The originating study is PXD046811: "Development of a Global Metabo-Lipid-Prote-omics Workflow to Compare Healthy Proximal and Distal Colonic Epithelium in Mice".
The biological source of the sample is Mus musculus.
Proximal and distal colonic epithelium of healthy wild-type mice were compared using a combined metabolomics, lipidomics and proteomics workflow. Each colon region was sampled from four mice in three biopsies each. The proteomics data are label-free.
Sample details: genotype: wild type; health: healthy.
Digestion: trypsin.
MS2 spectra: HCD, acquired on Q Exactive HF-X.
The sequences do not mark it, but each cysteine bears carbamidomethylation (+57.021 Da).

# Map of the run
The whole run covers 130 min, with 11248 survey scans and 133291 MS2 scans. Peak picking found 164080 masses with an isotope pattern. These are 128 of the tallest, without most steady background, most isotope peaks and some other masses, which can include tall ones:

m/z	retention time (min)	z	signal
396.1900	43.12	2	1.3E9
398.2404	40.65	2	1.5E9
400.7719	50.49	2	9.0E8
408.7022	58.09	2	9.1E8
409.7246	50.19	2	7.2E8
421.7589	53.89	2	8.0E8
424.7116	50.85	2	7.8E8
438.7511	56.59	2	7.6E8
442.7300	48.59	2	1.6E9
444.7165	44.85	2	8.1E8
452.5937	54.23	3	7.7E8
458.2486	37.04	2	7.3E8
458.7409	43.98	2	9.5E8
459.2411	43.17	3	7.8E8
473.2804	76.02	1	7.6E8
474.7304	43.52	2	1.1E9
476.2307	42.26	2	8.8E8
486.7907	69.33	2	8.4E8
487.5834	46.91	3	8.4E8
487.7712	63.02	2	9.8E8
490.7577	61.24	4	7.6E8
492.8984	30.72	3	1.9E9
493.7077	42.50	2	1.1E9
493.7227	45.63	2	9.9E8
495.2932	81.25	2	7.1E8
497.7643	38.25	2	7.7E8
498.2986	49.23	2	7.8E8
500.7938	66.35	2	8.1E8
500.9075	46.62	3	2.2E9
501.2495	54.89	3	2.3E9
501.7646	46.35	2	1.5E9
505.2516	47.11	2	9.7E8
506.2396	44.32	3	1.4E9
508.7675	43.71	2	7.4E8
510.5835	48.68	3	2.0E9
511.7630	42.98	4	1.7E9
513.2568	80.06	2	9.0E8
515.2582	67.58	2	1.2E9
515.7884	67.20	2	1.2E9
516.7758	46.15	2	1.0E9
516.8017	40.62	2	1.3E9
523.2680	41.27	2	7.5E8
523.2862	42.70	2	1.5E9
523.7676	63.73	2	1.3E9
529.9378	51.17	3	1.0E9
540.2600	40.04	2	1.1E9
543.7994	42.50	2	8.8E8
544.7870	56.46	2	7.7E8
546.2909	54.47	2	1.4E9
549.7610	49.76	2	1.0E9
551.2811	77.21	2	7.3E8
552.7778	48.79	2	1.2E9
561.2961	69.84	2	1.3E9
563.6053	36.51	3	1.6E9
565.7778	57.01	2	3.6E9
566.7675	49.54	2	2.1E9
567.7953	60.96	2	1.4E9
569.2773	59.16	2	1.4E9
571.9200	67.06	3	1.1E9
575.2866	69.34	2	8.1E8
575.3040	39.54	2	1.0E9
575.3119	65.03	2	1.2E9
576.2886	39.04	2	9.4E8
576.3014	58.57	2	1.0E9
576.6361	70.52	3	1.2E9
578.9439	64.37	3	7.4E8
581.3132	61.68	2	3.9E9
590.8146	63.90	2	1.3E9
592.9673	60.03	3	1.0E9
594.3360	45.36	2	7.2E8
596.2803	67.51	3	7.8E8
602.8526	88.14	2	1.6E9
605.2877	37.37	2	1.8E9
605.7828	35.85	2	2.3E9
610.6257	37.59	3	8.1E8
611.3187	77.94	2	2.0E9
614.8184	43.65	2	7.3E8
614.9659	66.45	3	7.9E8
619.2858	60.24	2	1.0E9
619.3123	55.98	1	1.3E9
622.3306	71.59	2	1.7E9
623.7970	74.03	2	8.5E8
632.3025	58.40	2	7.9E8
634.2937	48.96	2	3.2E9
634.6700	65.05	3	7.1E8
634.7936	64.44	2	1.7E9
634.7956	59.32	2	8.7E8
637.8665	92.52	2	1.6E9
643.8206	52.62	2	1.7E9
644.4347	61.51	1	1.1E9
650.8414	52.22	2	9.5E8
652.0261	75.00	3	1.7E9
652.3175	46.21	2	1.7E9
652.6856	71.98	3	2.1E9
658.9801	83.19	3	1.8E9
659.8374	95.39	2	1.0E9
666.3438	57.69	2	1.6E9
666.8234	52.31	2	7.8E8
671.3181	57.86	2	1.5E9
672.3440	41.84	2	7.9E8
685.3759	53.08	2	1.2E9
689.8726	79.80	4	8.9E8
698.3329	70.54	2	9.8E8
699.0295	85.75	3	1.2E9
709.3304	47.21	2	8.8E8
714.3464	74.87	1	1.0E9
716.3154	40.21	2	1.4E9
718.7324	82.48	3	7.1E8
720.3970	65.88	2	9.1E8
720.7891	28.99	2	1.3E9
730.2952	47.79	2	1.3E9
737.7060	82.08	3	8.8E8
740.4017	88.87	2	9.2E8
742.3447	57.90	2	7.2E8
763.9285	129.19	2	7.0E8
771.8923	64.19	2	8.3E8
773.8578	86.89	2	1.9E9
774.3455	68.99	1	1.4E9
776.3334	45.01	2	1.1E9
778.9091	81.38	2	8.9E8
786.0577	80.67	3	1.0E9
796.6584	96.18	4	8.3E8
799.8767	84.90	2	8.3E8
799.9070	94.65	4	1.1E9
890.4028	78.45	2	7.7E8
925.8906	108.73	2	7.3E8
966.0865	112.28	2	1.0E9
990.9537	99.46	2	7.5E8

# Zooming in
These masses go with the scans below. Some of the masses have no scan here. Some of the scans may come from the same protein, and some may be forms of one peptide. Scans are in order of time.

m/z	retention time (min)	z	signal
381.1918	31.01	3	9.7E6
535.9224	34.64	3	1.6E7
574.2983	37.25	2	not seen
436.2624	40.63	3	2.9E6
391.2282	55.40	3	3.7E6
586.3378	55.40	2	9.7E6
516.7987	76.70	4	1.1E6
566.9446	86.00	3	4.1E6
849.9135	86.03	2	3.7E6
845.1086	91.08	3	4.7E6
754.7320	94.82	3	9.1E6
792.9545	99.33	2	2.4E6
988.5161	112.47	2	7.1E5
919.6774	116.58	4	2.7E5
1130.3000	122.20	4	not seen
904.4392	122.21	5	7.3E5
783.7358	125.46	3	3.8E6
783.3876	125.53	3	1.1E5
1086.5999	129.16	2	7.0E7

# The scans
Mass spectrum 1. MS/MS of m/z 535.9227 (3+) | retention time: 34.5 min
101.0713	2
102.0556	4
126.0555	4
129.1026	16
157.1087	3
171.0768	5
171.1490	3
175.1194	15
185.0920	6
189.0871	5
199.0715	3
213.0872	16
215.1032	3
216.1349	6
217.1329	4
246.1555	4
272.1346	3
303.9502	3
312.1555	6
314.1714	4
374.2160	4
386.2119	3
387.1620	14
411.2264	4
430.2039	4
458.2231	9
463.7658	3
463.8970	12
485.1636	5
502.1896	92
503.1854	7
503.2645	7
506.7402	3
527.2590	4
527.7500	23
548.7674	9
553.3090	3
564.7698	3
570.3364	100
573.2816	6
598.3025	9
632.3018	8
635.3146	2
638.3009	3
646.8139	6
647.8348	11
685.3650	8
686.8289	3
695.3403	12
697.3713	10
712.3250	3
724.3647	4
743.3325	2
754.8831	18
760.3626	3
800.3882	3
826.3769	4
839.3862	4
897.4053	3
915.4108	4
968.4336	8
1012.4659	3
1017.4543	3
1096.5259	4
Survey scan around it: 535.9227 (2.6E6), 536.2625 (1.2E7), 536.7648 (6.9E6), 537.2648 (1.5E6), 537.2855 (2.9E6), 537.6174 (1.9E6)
Explained peaks: Imm-Q 101.07, a1 102.06, y1-H2O 157.11, y1 175.12, a2 189.09, b2-H2O 199.07, y2 246.16, y3 374.22, y11³⁺ 463.90, y4 503.26, y9-NH3²⁺ 564.77, y9²⁺ 573.28, y5 632.30, y10-NH3²⁺ 638.30, y10²⁺ 646.81, y11-NH3²⁺ 686.83, y11²⁺ 695.34, y6-NH3 743.33, y6 760.36, y8 1017.45
Best candidate: ESPFKEQQEEQAR
Estimated confidence: near certain
Next best: none close
From: Laminin subunit beta-1 (Lamb1, P02469)

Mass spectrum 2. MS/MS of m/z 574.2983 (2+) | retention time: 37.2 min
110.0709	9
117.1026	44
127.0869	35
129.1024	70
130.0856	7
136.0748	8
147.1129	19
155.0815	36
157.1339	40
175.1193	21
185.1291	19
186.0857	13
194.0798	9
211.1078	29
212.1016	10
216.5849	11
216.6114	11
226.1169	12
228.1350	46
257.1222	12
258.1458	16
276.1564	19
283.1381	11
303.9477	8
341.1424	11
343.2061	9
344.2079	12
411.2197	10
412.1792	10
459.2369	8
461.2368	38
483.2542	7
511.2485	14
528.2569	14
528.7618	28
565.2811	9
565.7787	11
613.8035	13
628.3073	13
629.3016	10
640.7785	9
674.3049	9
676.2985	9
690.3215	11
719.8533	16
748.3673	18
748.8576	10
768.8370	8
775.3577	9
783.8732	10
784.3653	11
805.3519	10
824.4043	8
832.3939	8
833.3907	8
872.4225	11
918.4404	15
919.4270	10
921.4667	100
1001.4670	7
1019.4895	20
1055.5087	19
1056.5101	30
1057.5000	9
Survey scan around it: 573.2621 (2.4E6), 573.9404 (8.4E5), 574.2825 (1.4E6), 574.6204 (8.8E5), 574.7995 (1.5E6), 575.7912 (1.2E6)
Explained peaks: y1-H2O 129.10, y1-NH3 130.09, y1 147.11, b5²⁺ 258.15, y2 276.16, prec-H2O²⁺ 565.28, prec-NH3²⁺ 565.78, y6 690.32, y7 805.35, b8 872.42, y8 918.44, b9 1001.47, y9 1019.49
Best candidate: KTLDGELDEK
Estimated confidence: very likely
Next best: none close
From: Laminin subunit beta-1 (Lamb1, P02469)

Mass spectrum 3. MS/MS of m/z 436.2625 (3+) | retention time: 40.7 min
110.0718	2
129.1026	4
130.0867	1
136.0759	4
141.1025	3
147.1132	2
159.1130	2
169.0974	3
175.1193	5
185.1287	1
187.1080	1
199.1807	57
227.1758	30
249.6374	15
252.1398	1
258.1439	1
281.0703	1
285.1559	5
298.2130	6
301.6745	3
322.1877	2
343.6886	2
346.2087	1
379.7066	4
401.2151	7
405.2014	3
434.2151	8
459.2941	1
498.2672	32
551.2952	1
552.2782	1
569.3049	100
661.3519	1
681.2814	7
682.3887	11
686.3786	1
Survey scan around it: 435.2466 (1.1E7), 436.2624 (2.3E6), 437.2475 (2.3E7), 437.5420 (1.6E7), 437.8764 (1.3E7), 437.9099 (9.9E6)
Explained peaks: y1-H2O 129.10, y1-NH3 130.09, Imm-Y 136.08, y1 147.11, y2-NH3 258.14, y3 346.21, y4 459.29
Best candidate: YKKVESLIAQK
Estimated confidence: very likely
Next best: none close
From: Laminin subunit beta-1 (Lamb1, P02469)

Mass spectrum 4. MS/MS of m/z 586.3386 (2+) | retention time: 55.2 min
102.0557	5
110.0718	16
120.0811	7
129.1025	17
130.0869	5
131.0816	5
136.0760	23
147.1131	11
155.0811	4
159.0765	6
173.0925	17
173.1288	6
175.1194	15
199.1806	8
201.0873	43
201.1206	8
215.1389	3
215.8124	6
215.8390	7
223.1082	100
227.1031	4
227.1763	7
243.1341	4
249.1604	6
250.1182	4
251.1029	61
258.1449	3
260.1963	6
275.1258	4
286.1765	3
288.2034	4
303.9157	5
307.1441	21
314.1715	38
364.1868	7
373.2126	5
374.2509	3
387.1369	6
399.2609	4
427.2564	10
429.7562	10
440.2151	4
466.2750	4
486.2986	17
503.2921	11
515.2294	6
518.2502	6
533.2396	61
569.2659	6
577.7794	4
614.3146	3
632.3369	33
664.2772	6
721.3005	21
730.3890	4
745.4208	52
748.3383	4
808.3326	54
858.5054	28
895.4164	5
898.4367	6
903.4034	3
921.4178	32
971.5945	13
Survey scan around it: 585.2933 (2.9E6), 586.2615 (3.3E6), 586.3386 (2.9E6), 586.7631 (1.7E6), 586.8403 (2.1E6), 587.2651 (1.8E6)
Explained peaks: Imm-E 102.06, a2 173.09, y1 175.12, b2 201.09, a3 286.18, b3 314.17, y6²⁺ 373.21, y3 374.25, a4 399.26, b4 427.26, y7²⁺ 429.76, y8²⁺ 486.30, y4 503.29, y5 632.34, y6 745.42, y7 858.51, y8 971.59
Best candidate: AELLLEEAKR
Estimated confidence: near certain
Next best: none close
From: Laminin subunit beta-1 (Lamb1, P02469)
Probable co-eluting peptide: SYLSGMPECK [z=2] - y1 147.11, b2 251.10, y2 307.14, b3 364.19, y4 533.24, y5 664.28, y6 721.30, y7 808.33, y8 921.42

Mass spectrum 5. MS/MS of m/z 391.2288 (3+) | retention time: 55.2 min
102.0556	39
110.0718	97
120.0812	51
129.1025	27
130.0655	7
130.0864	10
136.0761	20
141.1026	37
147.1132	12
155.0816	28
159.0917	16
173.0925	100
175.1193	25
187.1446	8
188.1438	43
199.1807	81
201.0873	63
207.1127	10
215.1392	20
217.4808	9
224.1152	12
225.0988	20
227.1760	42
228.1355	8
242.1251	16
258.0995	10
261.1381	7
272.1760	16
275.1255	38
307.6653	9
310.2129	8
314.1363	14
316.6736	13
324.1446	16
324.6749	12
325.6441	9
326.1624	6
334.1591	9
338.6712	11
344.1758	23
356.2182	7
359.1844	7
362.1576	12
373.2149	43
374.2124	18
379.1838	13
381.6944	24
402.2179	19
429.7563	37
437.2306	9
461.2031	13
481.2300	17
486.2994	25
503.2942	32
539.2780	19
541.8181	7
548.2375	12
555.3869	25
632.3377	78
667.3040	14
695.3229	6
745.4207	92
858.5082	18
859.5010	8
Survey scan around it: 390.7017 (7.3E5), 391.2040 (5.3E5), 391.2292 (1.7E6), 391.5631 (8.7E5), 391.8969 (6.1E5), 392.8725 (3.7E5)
The same neutral mass as scan 4, at another charge and at about the same time. The peaks in common include that scan's y1, y4, y5, y6, y6²⁺, y7, y7²⁺ and y8²⁺.
Explained peaks: Imm-E 102.06, a2 173.09, y1 175.12, b2 201.09, y5-H2O²⁺ 307.67, y5²⁺ 316.67, ELL internal 356.22, y6²⁺ 373.21, y7²⁺ 429.76, y8²⁺ 486.30, y4 503.29, y9-H2O²⁺ 541.82, y5 632.34, y6 745.42, y7 858.51
Best candidate: AELLLEEAKR
Estimated confidence: near certain
Next best: none close
From: Laminin subunit beta-1 (Lamb1, P02469)

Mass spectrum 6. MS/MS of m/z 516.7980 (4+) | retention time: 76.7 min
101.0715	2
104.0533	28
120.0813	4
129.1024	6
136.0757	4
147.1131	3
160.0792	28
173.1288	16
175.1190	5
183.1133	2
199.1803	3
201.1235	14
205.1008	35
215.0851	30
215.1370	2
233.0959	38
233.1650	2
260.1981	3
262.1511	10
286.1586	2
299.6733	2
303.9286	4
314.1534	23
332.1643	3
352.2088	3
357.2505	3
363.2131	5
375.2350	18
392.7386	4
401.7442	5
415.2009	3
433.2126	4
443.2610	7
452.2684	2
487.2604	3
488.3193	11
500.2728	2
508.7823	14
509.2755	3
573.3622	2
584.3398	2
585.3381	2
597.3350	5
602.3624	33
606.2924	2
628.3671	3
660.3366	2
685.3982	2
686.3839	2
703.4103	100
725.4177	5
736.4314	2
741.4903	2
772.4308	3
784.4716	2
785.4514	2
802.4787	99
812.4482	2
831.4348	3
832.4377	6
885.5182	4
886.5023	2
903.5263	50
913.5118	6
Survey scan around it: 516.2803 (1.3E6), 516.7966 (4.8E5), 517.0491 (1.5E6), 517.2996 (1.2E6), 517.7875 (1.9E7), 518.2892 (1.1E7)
Explained peaks: Imm-Q 101.07, y1-H2O 129.10, y1 147.11, y2 260.20, y3 357.25, y7²⁺ 363.21, b5 584.34, y6 628.37, y7 725.42, y8 812.45
Best candidate: KVNEIKDILAQSPAAEPLK
Estimated confidence: very likely
Next best: none close
From: Laminin subunit beta-1 (Lamb1, P02469)
Probable co-eluting peptide: MTVTNLLSR [z=2] - y1 175.12, b2 233.10, y2 262.15, b3 332.16, y3 375.24, b4 433.21, y4 488.32, y5 602.36, b6 660.34, y6 703.41, y7 802.48, y8 903.53

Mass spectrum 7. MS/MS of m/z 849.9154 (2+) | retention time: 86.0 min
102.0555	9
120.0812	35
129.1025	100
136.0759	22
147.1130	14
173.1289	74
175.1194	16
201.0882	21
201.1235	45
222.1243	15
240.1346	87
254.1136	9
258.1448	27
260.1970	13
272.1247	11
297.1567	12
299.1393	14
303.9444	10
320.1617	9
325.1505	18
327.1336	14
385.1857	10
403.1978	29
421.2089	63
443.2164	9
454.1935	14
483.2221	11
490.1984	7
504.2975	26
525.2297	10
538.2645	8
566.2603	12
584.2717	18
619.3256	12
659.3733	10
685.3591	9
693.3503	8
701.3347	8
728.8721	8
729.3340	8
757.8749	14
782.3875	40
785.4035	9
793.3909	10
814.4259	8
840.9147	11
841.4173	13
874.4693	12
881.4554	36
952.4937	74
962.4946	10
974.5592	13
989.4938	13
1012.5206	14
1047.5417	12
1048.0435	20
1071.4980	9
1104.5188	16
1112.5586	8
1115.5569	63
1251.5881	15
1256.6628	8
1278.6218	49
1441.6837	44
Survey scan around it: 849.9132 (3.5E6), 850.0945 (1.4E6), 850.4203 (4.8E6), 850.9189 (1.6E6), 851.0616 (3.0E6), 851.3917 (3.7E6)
Explained peaks: a1 102.06, Imm-Y 136.08, y1 175.12, b2-H2O 240.13, b2 258.14, YY-CO internal 299.14, YY internal 327.13, b3-H2O 403.20, b3 421.21, YYY internal 490.20, y4 504.30, b4-H2O 566.26, b4 584.27, y5 619.33, y6 782.39, prec-H2O²⁺ 840.91, prec-H2O²⁺ iso1 841.42, y7 881.46, y8 952.49, y9 1115.56, y10 1278.62, y11 1441.68
Best candidate: EKYYYAVYDMVVR
Estimated confidence: near certain
Next best: none close
From: Laminin subunit beta-1 (Lamb1, P02469)

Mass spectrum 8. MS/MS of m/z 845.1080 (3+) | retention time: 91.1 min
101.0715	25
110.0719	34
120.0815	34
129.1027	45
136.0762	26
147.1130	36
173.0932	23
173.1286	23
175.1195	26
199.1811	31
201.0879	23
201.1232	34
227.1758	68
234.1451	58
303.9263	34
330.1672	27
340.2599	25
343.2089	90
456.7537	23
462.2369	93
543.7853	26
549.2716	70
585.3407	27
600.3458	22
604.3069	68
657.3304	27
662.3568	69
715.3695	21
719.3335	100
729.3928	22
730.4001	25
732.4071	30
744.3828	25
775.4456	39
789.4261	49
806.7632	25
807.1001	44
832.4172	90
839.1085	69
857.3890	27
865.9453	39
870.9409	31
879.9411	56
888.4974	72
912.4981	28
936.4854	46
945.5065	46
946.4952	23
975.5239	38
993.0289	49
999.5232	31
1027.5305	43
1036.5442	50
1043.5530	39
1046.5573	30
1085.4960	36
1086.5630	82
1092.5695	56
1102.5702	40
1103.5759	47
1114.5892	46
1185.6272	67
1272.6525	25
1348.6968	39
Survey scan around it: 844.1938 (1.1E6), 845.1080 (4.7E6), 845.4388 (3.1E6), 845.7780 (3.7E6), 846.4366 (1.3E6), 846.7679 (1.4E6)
Explained peaks: Imm-H 110.07, Imm-F 120.08, y1-H2O 129.10, y1 147.11, VT-CO internal 173.13, IL-CO internal 199.18, VT internal 201.12, IL internal 227.18, y2 234.15, a3 343.21, y8²⁺ 456.75, y4 462.24, y10²⁺ 543.79, y5 549.27, b5 585.34, y6 662.36, b6-NH3 715.37, b6 732.41, y15²⁺ 744.38, y7 775.45, b7 789.43, y24³⁺ 806.76, y24³⁺ iso1 807.10, prec-H2O³⁺ 839.11, b18-H2O²⁺ 870.94, b18²⁺ 879.94, b8 888.50, y8 912.50, b19²⁺ 936.49, b9 975.52, b20²⁺ 993.03, y9 999.52, b21-H2O²⁺ 1027.53, b21²⁺ 1036.54, b10 1046.56, y10 1086.56, b11 1103.58, y11 1185.63, y12 1272.65, b14 1348.70
Best candidate: DRVTIFGVSAGGTSVSSHILSPMSK
Estimated confidence: near certain
Next best: none close
From: Pyrethroid hydrolase Ces2a (Ces2a, Q8QZR3)
Probable co-eluting peptide: AEQGSGPVSGEKDVVFLIDGSEGVR [z=3] - y1 175.12, b2 201.09, y6 604.31, y7 719.33, y8 832.42, y9 945.51, y10 1092.57

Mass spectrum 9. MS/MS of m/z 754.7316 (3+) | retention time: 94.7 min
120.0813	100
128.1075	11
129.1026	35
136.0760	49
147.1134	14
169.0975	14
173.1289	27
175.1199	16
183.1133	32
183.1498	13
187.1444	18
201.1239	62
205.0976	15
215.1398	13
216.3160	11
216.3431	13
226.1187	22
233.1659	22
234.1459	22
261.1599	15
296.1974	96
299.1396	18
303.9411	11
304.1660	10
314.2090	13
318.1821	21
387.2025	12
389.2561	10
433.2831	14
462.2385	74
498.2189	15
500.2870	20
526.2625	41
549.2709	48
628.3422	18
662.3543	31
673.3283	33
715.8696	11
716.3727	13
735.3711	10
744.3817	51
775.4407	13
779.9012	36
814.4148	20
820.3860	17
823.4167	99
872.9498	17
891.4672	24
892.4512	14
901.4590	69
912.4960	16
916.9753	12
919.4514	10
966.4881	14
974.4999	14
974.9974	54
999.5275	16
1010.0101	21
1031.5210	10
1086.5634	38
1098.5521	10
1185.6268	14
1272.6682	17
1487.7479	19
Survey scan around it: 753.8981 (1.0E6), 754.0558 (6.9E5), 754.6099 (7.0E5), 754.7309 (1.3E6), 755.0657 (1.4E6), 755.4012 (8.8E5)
Relative to scan 8, the neutral mass is about 271.13 Da lighter. The peaks in common include that scan's y4, y5, y6, y8, y9, y10, y11 and y12. Shifted by that mass, divided by the ion's charge: that scan's b5 to 314.21 (b3 here), b10 to 775.44 (b8 here), b18²⁺ to 744.38 (b16²⁺ here).
Explained peaks: Imm-F 120.08, y1-H2O 129.10, y1 147.11, a2 173.13, b2-H2O 183.11, TI-CO internal 187.14, b2 201.12, FG internal 205.10, TI internal 215.14, IF-CO internal 233.17, y2 234.15, IF internal 261.16, b3-H2O 296.20, FGV internal 304.17, b3 314.21, IFG internal 318.18, y4 462.24, b5-H2O 500.29, y5 549.27, y6 662.35, y14²⁺ 715.87, y14²⁺ iso1 716.37, b16-H2O²⁺ 735.37, b16²⁺ 744.38, b8 775.44, y16²⁺ 779.90, y17-H2O²⁺ 814.41, y17²⁺ 823.42, y18²⁺ 872.95, y19-H2O²⁺ 892.45, y19²⁺ 901.46, y8 912.50, y20-NH3²⁺ 966.49, y20²⁺ 975.00, y9 999.53, y10 1086.56, y11 1185.63, y12 1272.67, b16 1487.75
Best candidate: VTIFGVSAGGTSVSSHILSPMSK
Estimated confidence: near certain
Next best: none close
From: Pyrethroid hydrolase Ces2a (Ces2a, Q8QZR3)

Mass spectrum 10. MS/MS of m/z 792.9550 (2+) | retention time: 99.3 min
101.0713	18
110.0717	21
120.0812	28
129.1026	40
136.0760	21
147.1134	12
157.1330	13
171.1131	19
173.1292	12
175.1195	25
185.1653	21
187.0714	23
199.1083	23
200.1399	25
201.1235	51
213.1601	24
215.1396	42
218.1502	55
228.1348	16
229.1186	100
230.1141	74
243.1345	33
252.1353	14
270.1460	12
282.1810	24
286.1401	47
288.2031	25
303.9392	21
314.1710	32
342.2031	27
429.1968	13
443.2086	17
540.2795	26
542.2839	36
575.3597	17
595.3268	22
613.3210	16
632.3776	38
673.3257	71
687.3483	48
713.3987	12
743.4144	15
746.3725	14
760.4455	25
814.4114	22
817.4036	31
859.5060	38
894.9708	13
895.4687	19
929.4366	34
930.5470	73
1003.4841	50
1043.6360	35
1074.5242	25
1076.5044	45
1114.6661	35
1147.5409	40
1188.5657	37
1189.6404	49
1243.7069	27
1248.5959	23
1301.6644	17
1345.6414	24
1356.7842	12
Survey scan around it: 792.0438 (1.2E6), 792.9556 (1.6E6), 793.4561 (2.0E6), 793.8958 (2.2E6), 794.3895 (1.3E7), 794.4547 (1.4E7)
Explained peaks: Imm-Q 101.07, Imm-F 120.08, y2-H2O 200.14, a2 201.12, y2 218.15, b2 229.12, IEA internal 314.17, b3 342.20, b5 542.28, y5 575.36, y6 632.38, y14²⁺ 743.41, y8 859.51, y9 930.55, y10 1043.64, y11 1114.67, y12 1243.71, y13 1356.78
Best candidate: VEIEAIAVQGPFIKA
Estimated confidence: near certain
Next best: none close
From: 2-iminobutanoate/2-iminopropanoate deaminase (Rida, P52760)

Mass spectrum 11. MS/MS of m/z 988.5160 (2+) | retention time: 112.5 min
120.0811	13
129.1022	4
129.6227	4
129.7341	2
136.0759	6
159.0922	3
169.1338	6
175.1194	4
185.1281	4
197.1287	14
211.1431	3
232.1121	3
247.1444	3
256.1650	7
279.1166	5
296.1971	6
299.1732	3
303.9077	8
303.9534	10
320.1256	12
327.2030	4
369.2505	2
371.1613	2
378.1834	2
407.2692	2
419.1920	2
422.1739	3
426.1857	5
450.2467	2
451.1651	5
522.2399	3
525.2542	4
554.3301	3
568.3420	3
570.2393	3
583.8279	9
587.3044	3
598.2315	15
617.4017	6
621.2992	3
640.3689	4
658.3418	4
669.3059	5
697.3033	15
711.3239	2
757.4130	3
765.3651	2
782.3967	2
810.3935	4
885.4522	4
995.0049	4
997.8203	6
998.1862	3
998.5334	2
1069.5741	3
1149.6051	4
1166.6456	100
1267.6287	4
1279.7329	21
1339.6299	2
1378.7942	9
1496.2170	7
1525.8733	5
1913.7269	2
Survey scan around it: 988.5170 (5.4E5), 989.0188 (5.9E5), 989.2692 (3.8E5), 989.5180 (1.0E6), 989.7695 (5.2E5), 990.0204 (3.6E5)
Explained peaks: Imm-F 120.08, y1 175.12, AL internal 185.13, IP internal 211.14, FV internal 247.14, FM internal 279.12, QVA internal 299.17, b3 320.13, MFV internal 378.18, FMF internal 426.19, y3 450.25, b4 451.17, FMFV internal 525.25, a5 570.24, y10²⁺ 583.83, y4 587.30, b5 598.23, y11²⁺ 640.37, y5 658.34, a6 669.31, b6 697.30, y6 757.41, a7 782.40, b7 810.39, y10-NH3 1149.61, y10 1166.65, y11 1279.73, y12 1378.79, y13 1525.87
Best candidate: GDFMFVIPALQVAHFQR
Estimated confidence: near certain
Next best: none close
From: Pyrethroid hydrolase Ces2a (Ces2a, Q8QZR3) (or a close relative)

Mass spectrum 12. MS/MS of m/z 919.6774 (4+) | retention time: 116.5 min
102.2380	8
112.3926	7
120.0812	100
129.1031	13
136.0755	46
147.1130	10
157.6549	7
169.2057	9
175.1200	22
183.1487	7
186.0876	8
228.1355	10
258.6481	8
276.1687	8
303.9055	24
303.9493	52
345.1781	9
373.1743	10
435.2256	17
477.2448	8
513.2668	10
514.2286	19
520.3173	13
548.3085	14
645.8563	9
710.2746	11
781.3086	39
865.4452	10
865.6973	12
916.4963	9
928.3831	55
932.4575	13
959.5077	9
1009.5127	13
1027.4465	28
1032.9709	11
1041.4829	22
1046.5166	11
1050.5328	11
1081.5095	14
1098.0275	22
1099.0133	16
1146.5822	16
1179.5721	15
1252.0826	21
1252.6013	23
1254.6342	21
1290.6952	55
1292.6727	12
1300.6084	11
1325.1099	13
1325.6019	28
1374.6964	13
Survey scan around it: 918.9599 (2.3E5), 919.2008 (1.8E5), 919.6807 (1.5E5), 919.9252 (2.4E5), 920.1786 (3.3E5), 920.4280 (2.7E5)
Explained peaks: Imm-F 120.08, Imm-Y 136.08, y1 175.12, NL internal 228.14, b10²⁺ 514.23, b7 710.27, b8 781.31, y7 916.50, b9 928.38, y15²⁺ 932.46, b10 1027.45, y16-NH3²⁺ 1032.97, y16²⁺ 1041.48, y17²⁺ 1098.03, y9 1146.58, y18²⁺ 1179.57, y21²⁺ 1325.11, y21²⁺ iso1 1325.60, y11 1374.70
Best candidate: ADHGDDVAFVFGSYLW[+31.9898]DM[+15.9949]NLDLTEEEELLKR
Estimated confidence: toss-up
Next best: none close
From: Pyrethroid hydrolase Ces2a (Ces2a, Q8QZR3), if the peptide is right

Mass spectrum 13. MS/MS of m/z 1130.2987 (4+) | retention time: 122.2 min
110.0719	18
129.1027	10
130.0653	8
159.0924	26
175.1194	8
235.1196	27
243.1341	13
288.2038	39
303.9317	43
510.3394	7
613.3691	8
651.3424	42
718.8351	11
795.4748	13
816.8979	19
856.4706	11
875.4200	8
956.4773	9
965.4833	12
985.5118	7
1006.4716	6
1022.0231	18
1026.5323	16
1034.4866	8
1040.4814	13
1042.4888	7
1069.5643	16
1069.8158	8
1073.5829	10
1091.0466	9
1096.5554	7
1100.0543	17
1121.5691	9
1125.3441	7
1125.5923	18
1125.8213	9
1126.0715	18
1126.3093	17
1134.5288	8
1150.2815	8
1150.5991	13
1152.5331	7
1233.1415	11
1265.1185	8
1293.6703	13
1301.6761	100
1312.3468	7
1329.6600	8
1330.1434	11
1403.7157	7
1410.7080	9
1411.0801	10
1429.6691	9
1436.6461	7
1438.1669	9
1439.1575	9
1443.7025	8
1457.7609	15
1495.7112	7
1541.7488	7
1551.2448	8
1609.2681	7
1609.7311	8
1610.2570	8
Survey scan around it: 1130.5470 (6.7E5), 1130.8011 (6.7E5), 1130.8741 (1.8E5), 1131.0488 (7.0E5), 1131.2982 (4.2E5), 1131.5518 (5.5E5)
Explained peaks: Imm-H 110.07, y1-H2O 129.10, Imm-W 159.09, b2 235.12, EL internal 243.13, y4 510.34, y11²⁺ 651.34, b12²⁺ 718.84, y7 795.47, b14²⁺ 816.90, b17-H2O²⁺ 956.48, b17²⁺ 965.48, b18²⁺ 1022.02, y9 1073.58, b20-H2O²⁺ 1091.05, b20²⁺ 1100.05, b10-H2O 1134.53, b10 1152.53, b23²⁺ 1265.12, y11 1301.68, b24²⁺ 1329.66, b26-NH3²⁺ 1429.67, b12 1436.65, b26²⁺ 1438.17, y26²⁺ 1443.70, y13 1457.76, y28²⁺ 1541.75, b29²⁺ 1609.27
Best candidate: HPQELLTSMDFHPVPSIIGVNTDECGWGVPMFMGLDHIIK
Estimated confidence: very likely
Next best: none close
From: Pyrethroid hydrolase Ces2a (Ces2a, Q8QZR3)

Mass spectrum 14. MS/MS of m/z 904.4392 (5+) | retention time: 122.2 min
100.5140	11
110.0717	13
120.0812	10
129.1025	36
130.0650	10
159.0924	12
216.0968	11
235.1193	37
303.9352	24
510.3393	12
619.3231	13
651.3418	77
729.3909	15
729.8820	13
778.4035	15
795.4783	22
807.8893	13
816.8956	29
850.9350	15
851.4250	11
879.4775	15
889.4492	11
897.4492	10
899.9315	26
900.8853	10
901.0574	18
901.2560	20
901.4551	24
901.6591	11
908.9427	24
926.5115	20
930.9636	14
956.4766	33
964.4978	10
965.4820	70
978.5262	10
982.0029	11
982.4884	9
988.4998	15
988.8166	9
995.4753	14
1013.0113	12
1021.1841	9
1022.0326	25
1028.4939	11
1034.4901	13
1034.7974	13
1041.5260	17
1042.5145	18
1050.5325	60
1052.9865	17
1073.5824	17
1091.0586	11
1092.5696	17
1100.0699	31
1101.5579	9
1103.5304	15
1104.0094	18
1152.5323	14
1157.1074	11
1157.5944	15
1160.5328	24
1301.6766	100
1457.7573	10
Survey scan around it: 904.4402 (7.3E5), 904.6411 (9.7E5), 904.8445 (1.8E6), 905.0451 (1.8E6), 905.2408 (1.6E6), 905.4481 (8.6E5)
The same neutral mass as scan 13, at another charge and at about the same time. Shared peaks include scan 13's b18²⁺, b20²⁺, y4, y7, y9, y11, y11²⁺ and y13.
Explained peaks: Imm-H 110.07, Imm-F 120.08, y1-H2O 129.10, Imm-W 159.09, NT internal 216.10, b2 235.12, y4 510.34, y11²⁺ 651.34, y13²⁺ 729.39, y7 795.48, b14-H2O²⁺ 807.89, b14²⁺ 816.90, y15²⁺ 850.94, b8-NH3 889.45, b16-H2O²⁺ 899.93, y24³⁺ 901.46, b16²⁺ 908.94, y8 926.51, y16²⁺ 930.96, b17-H2O²⁺ 956.48, b17²⁺ 965.48, y17²⁺ 995.48, b18-H2O²⁺ 1013.01, b18²⁺ 1022.03, b19-H2O²⁺ 1041.53, b19²⁺ 1050.53, y18²⁺ 1052.99, y9 1073.58, b20-H2O²⁺ 1091.06, b20²⁺ 1100.07, y19²⁺ 1103.53, b10 1152.53, b21²⁺ 1157.11, y20²⁺ 1160.53, y11 1301.68, y13 1457.76
Best candidate: HPQELLTSMDFHPVPSIIGVNTDECGWGVPMFMGLDHIIK
Estimated confidence: very likely
Next best: none close
From: Pyrethroid hydrolase Ces2a (Ces2a, Q8QZR3)

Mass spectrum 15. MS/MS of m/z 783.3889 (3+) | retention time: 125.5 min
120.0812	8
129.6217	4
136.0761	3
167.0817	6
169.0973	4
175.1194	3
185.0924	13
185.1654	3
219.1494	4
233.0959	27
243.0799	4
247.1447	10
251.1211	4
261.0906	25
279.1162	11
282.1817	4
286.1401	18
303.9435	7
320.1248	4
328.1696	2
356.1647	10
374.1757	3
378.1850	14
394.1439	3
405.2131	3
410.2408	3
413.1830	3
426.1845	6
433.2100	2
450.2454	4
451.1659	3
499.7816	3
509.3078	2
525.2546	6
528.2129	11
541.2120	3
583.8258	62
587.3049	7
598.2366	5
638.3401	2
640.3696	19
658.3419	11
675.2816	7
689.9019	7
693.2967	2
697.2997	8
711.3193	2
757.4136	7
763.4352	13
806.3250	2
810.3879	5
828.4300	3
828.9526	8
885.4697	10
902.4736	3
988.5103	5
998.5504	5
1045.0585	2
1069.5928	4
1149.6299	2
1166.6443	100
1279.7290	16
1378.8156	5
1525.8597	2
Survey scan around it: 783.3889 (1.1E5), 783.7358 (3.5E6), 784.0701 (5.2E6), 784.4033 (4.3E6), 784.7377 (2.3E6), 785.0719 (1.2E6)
Explained peaks: no ion series assigned
Best candidate: unknown

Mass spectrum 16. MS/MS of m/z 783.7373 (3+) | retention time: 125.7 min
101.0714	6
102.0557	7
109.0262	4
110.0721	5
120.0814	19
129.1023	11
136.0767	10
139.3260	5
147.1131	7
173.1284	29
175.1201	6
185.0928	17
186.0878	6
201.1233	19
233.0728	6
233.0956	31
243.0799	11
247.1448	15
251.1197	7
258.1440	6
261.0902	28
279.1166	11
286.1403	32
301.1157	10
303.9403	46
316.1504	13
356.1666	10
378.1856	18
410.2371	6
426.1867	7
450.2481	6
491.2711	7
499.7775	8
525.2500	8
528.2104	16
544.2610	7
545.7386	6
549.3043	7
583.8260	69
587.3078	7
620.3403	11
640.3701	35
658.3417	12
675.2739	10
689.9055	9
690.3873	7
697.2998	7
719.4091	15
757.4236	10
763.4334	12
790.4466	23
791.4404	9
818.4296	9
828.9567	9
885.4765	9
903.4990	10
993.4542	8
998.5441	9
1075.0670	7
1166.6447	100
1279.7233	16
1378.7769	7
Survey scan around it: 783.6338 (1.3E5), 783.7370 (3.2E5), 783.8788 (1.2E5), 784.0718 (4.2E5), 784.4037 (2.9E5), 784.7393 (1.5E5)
Against scan 11, this peptide measures about 373.17 Da heavier. The peaks in common include scan 11's y4, y5, y6, y10, y10²⁺, y11, y11²⁺ and y12.
Explained peaks: Imm-Q 101.07, a1 102.06, Imm-H 110.07, Imm-F 120.08, y1 175.12, a2 233.10, b2-H2O 243.08, FV internal 247.14, FM-CO internal 251.12, b2 261.09, FM internal 279.12, LGD internal 286.14, b3-H2O 356.17, MFV internal 378.19, PALQ internal 410.24, FMF internal 426.19, y3 450.25, y8-NH3²⁺ 491.27, y8²⁺ 499.78, FMFV internal 525.25, b5-H2O 528.21, y10²⁺ 583.83, y4 587.31, y11²⁺ 640.37, y5 658.34, b6-H2O 675.27, y12²⁺ 689.91, y6 757.42, y13²⁺ 763.43, y14²⁺ 828.96, y7 885.48, y8 998.54, y10 1166.64, y11 1279.72, y12 1378.78
Best candidate: EMLGDFMFVIPALQVAHFQR
Estimated confidence: near certain
Next best: none close
From: Pyrethroid hydrolase Ces2a (Ces2a, Q8QZR3)
Probable co-eluting peptide: GQDMETEAHQNKLEEMINELAVAMTAVK [z=4] - y1 147.11, b2 186.09, b3 301.12, y5 549.30, y6 620.34, y7 719.41, y8 790.45

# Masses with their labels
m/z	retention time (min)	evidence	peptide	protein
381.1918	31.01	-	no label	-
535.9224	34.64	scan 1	ESPFKEQQEEQAR	Lamb1
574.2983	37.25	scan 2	KTLDGELDEK	Lamb1
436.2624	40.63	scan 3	YKKVESLIAQK	Lamb1
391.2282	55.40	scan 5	AELLLEEAKR	Lamb1
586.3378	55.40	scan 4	AELLLEEAKR	Lamb1
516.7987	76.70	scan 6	KVNEIKDILAQSPAAEPLK	Lamb1
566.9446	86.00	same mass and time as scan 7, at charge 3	EKYYYAVYDMVVR	Lamb1
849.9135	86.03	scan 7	EKYYYAVYDMVVR	Lamb1
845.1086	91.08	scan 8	DRVTIFGVSAGGTSVSSHILSPMSK	Ces2a
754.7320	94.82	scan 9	VTIFGVSAGGTSVSSHILSPMSK	Ces2a
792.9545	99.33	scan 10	VEIEAIAVQGPFIKA	Rida
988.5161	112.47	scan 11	GDFMFVIPALQVAHFQR	Ces2a (or a close relative)
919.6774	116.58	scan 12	ADHGDDVAFVFGSYLW[+31.9898]DM[+15.9949]NLDLTEEEELLKR (only a guess)	Ces2a, if the peptide is right
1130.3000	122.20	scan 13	HPQELLTSMDFHPVPSIIGVNTDECGWGVPMFMGLDHIIK	Ces2a
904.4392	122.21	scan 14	HPQELLTSMDFHPVPSIIGVNTDECGWGVPMFMGLDHIIK	Ces2a
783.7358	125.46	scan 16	EMLGDFMFVIPALQVAHFQR	Ces2a
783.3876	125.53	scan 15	no label	-
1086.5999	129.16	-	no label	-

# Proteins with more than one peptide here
- Scans 1, 2, 3, 4, 5, 6 and 7: 6 peptides of Laminin subunit beta-1 (Lamb1, P02469). These scans cover residues 256-268, 1226-1244, 1364-1376, 1571-1580 and 1688-1708 of its 1786 residues.
- Scans 8, 9, 11, 13, 14 and 16: 5 peptides of Pyrethroid hydrolase Ces2a (Ces2a, Q8QZR3). These scans cover residues 219-243, 321-360 and 408-427 of its 558 residues. 1 of the peptides could also come from a close relative. Scan 12 may belong here too.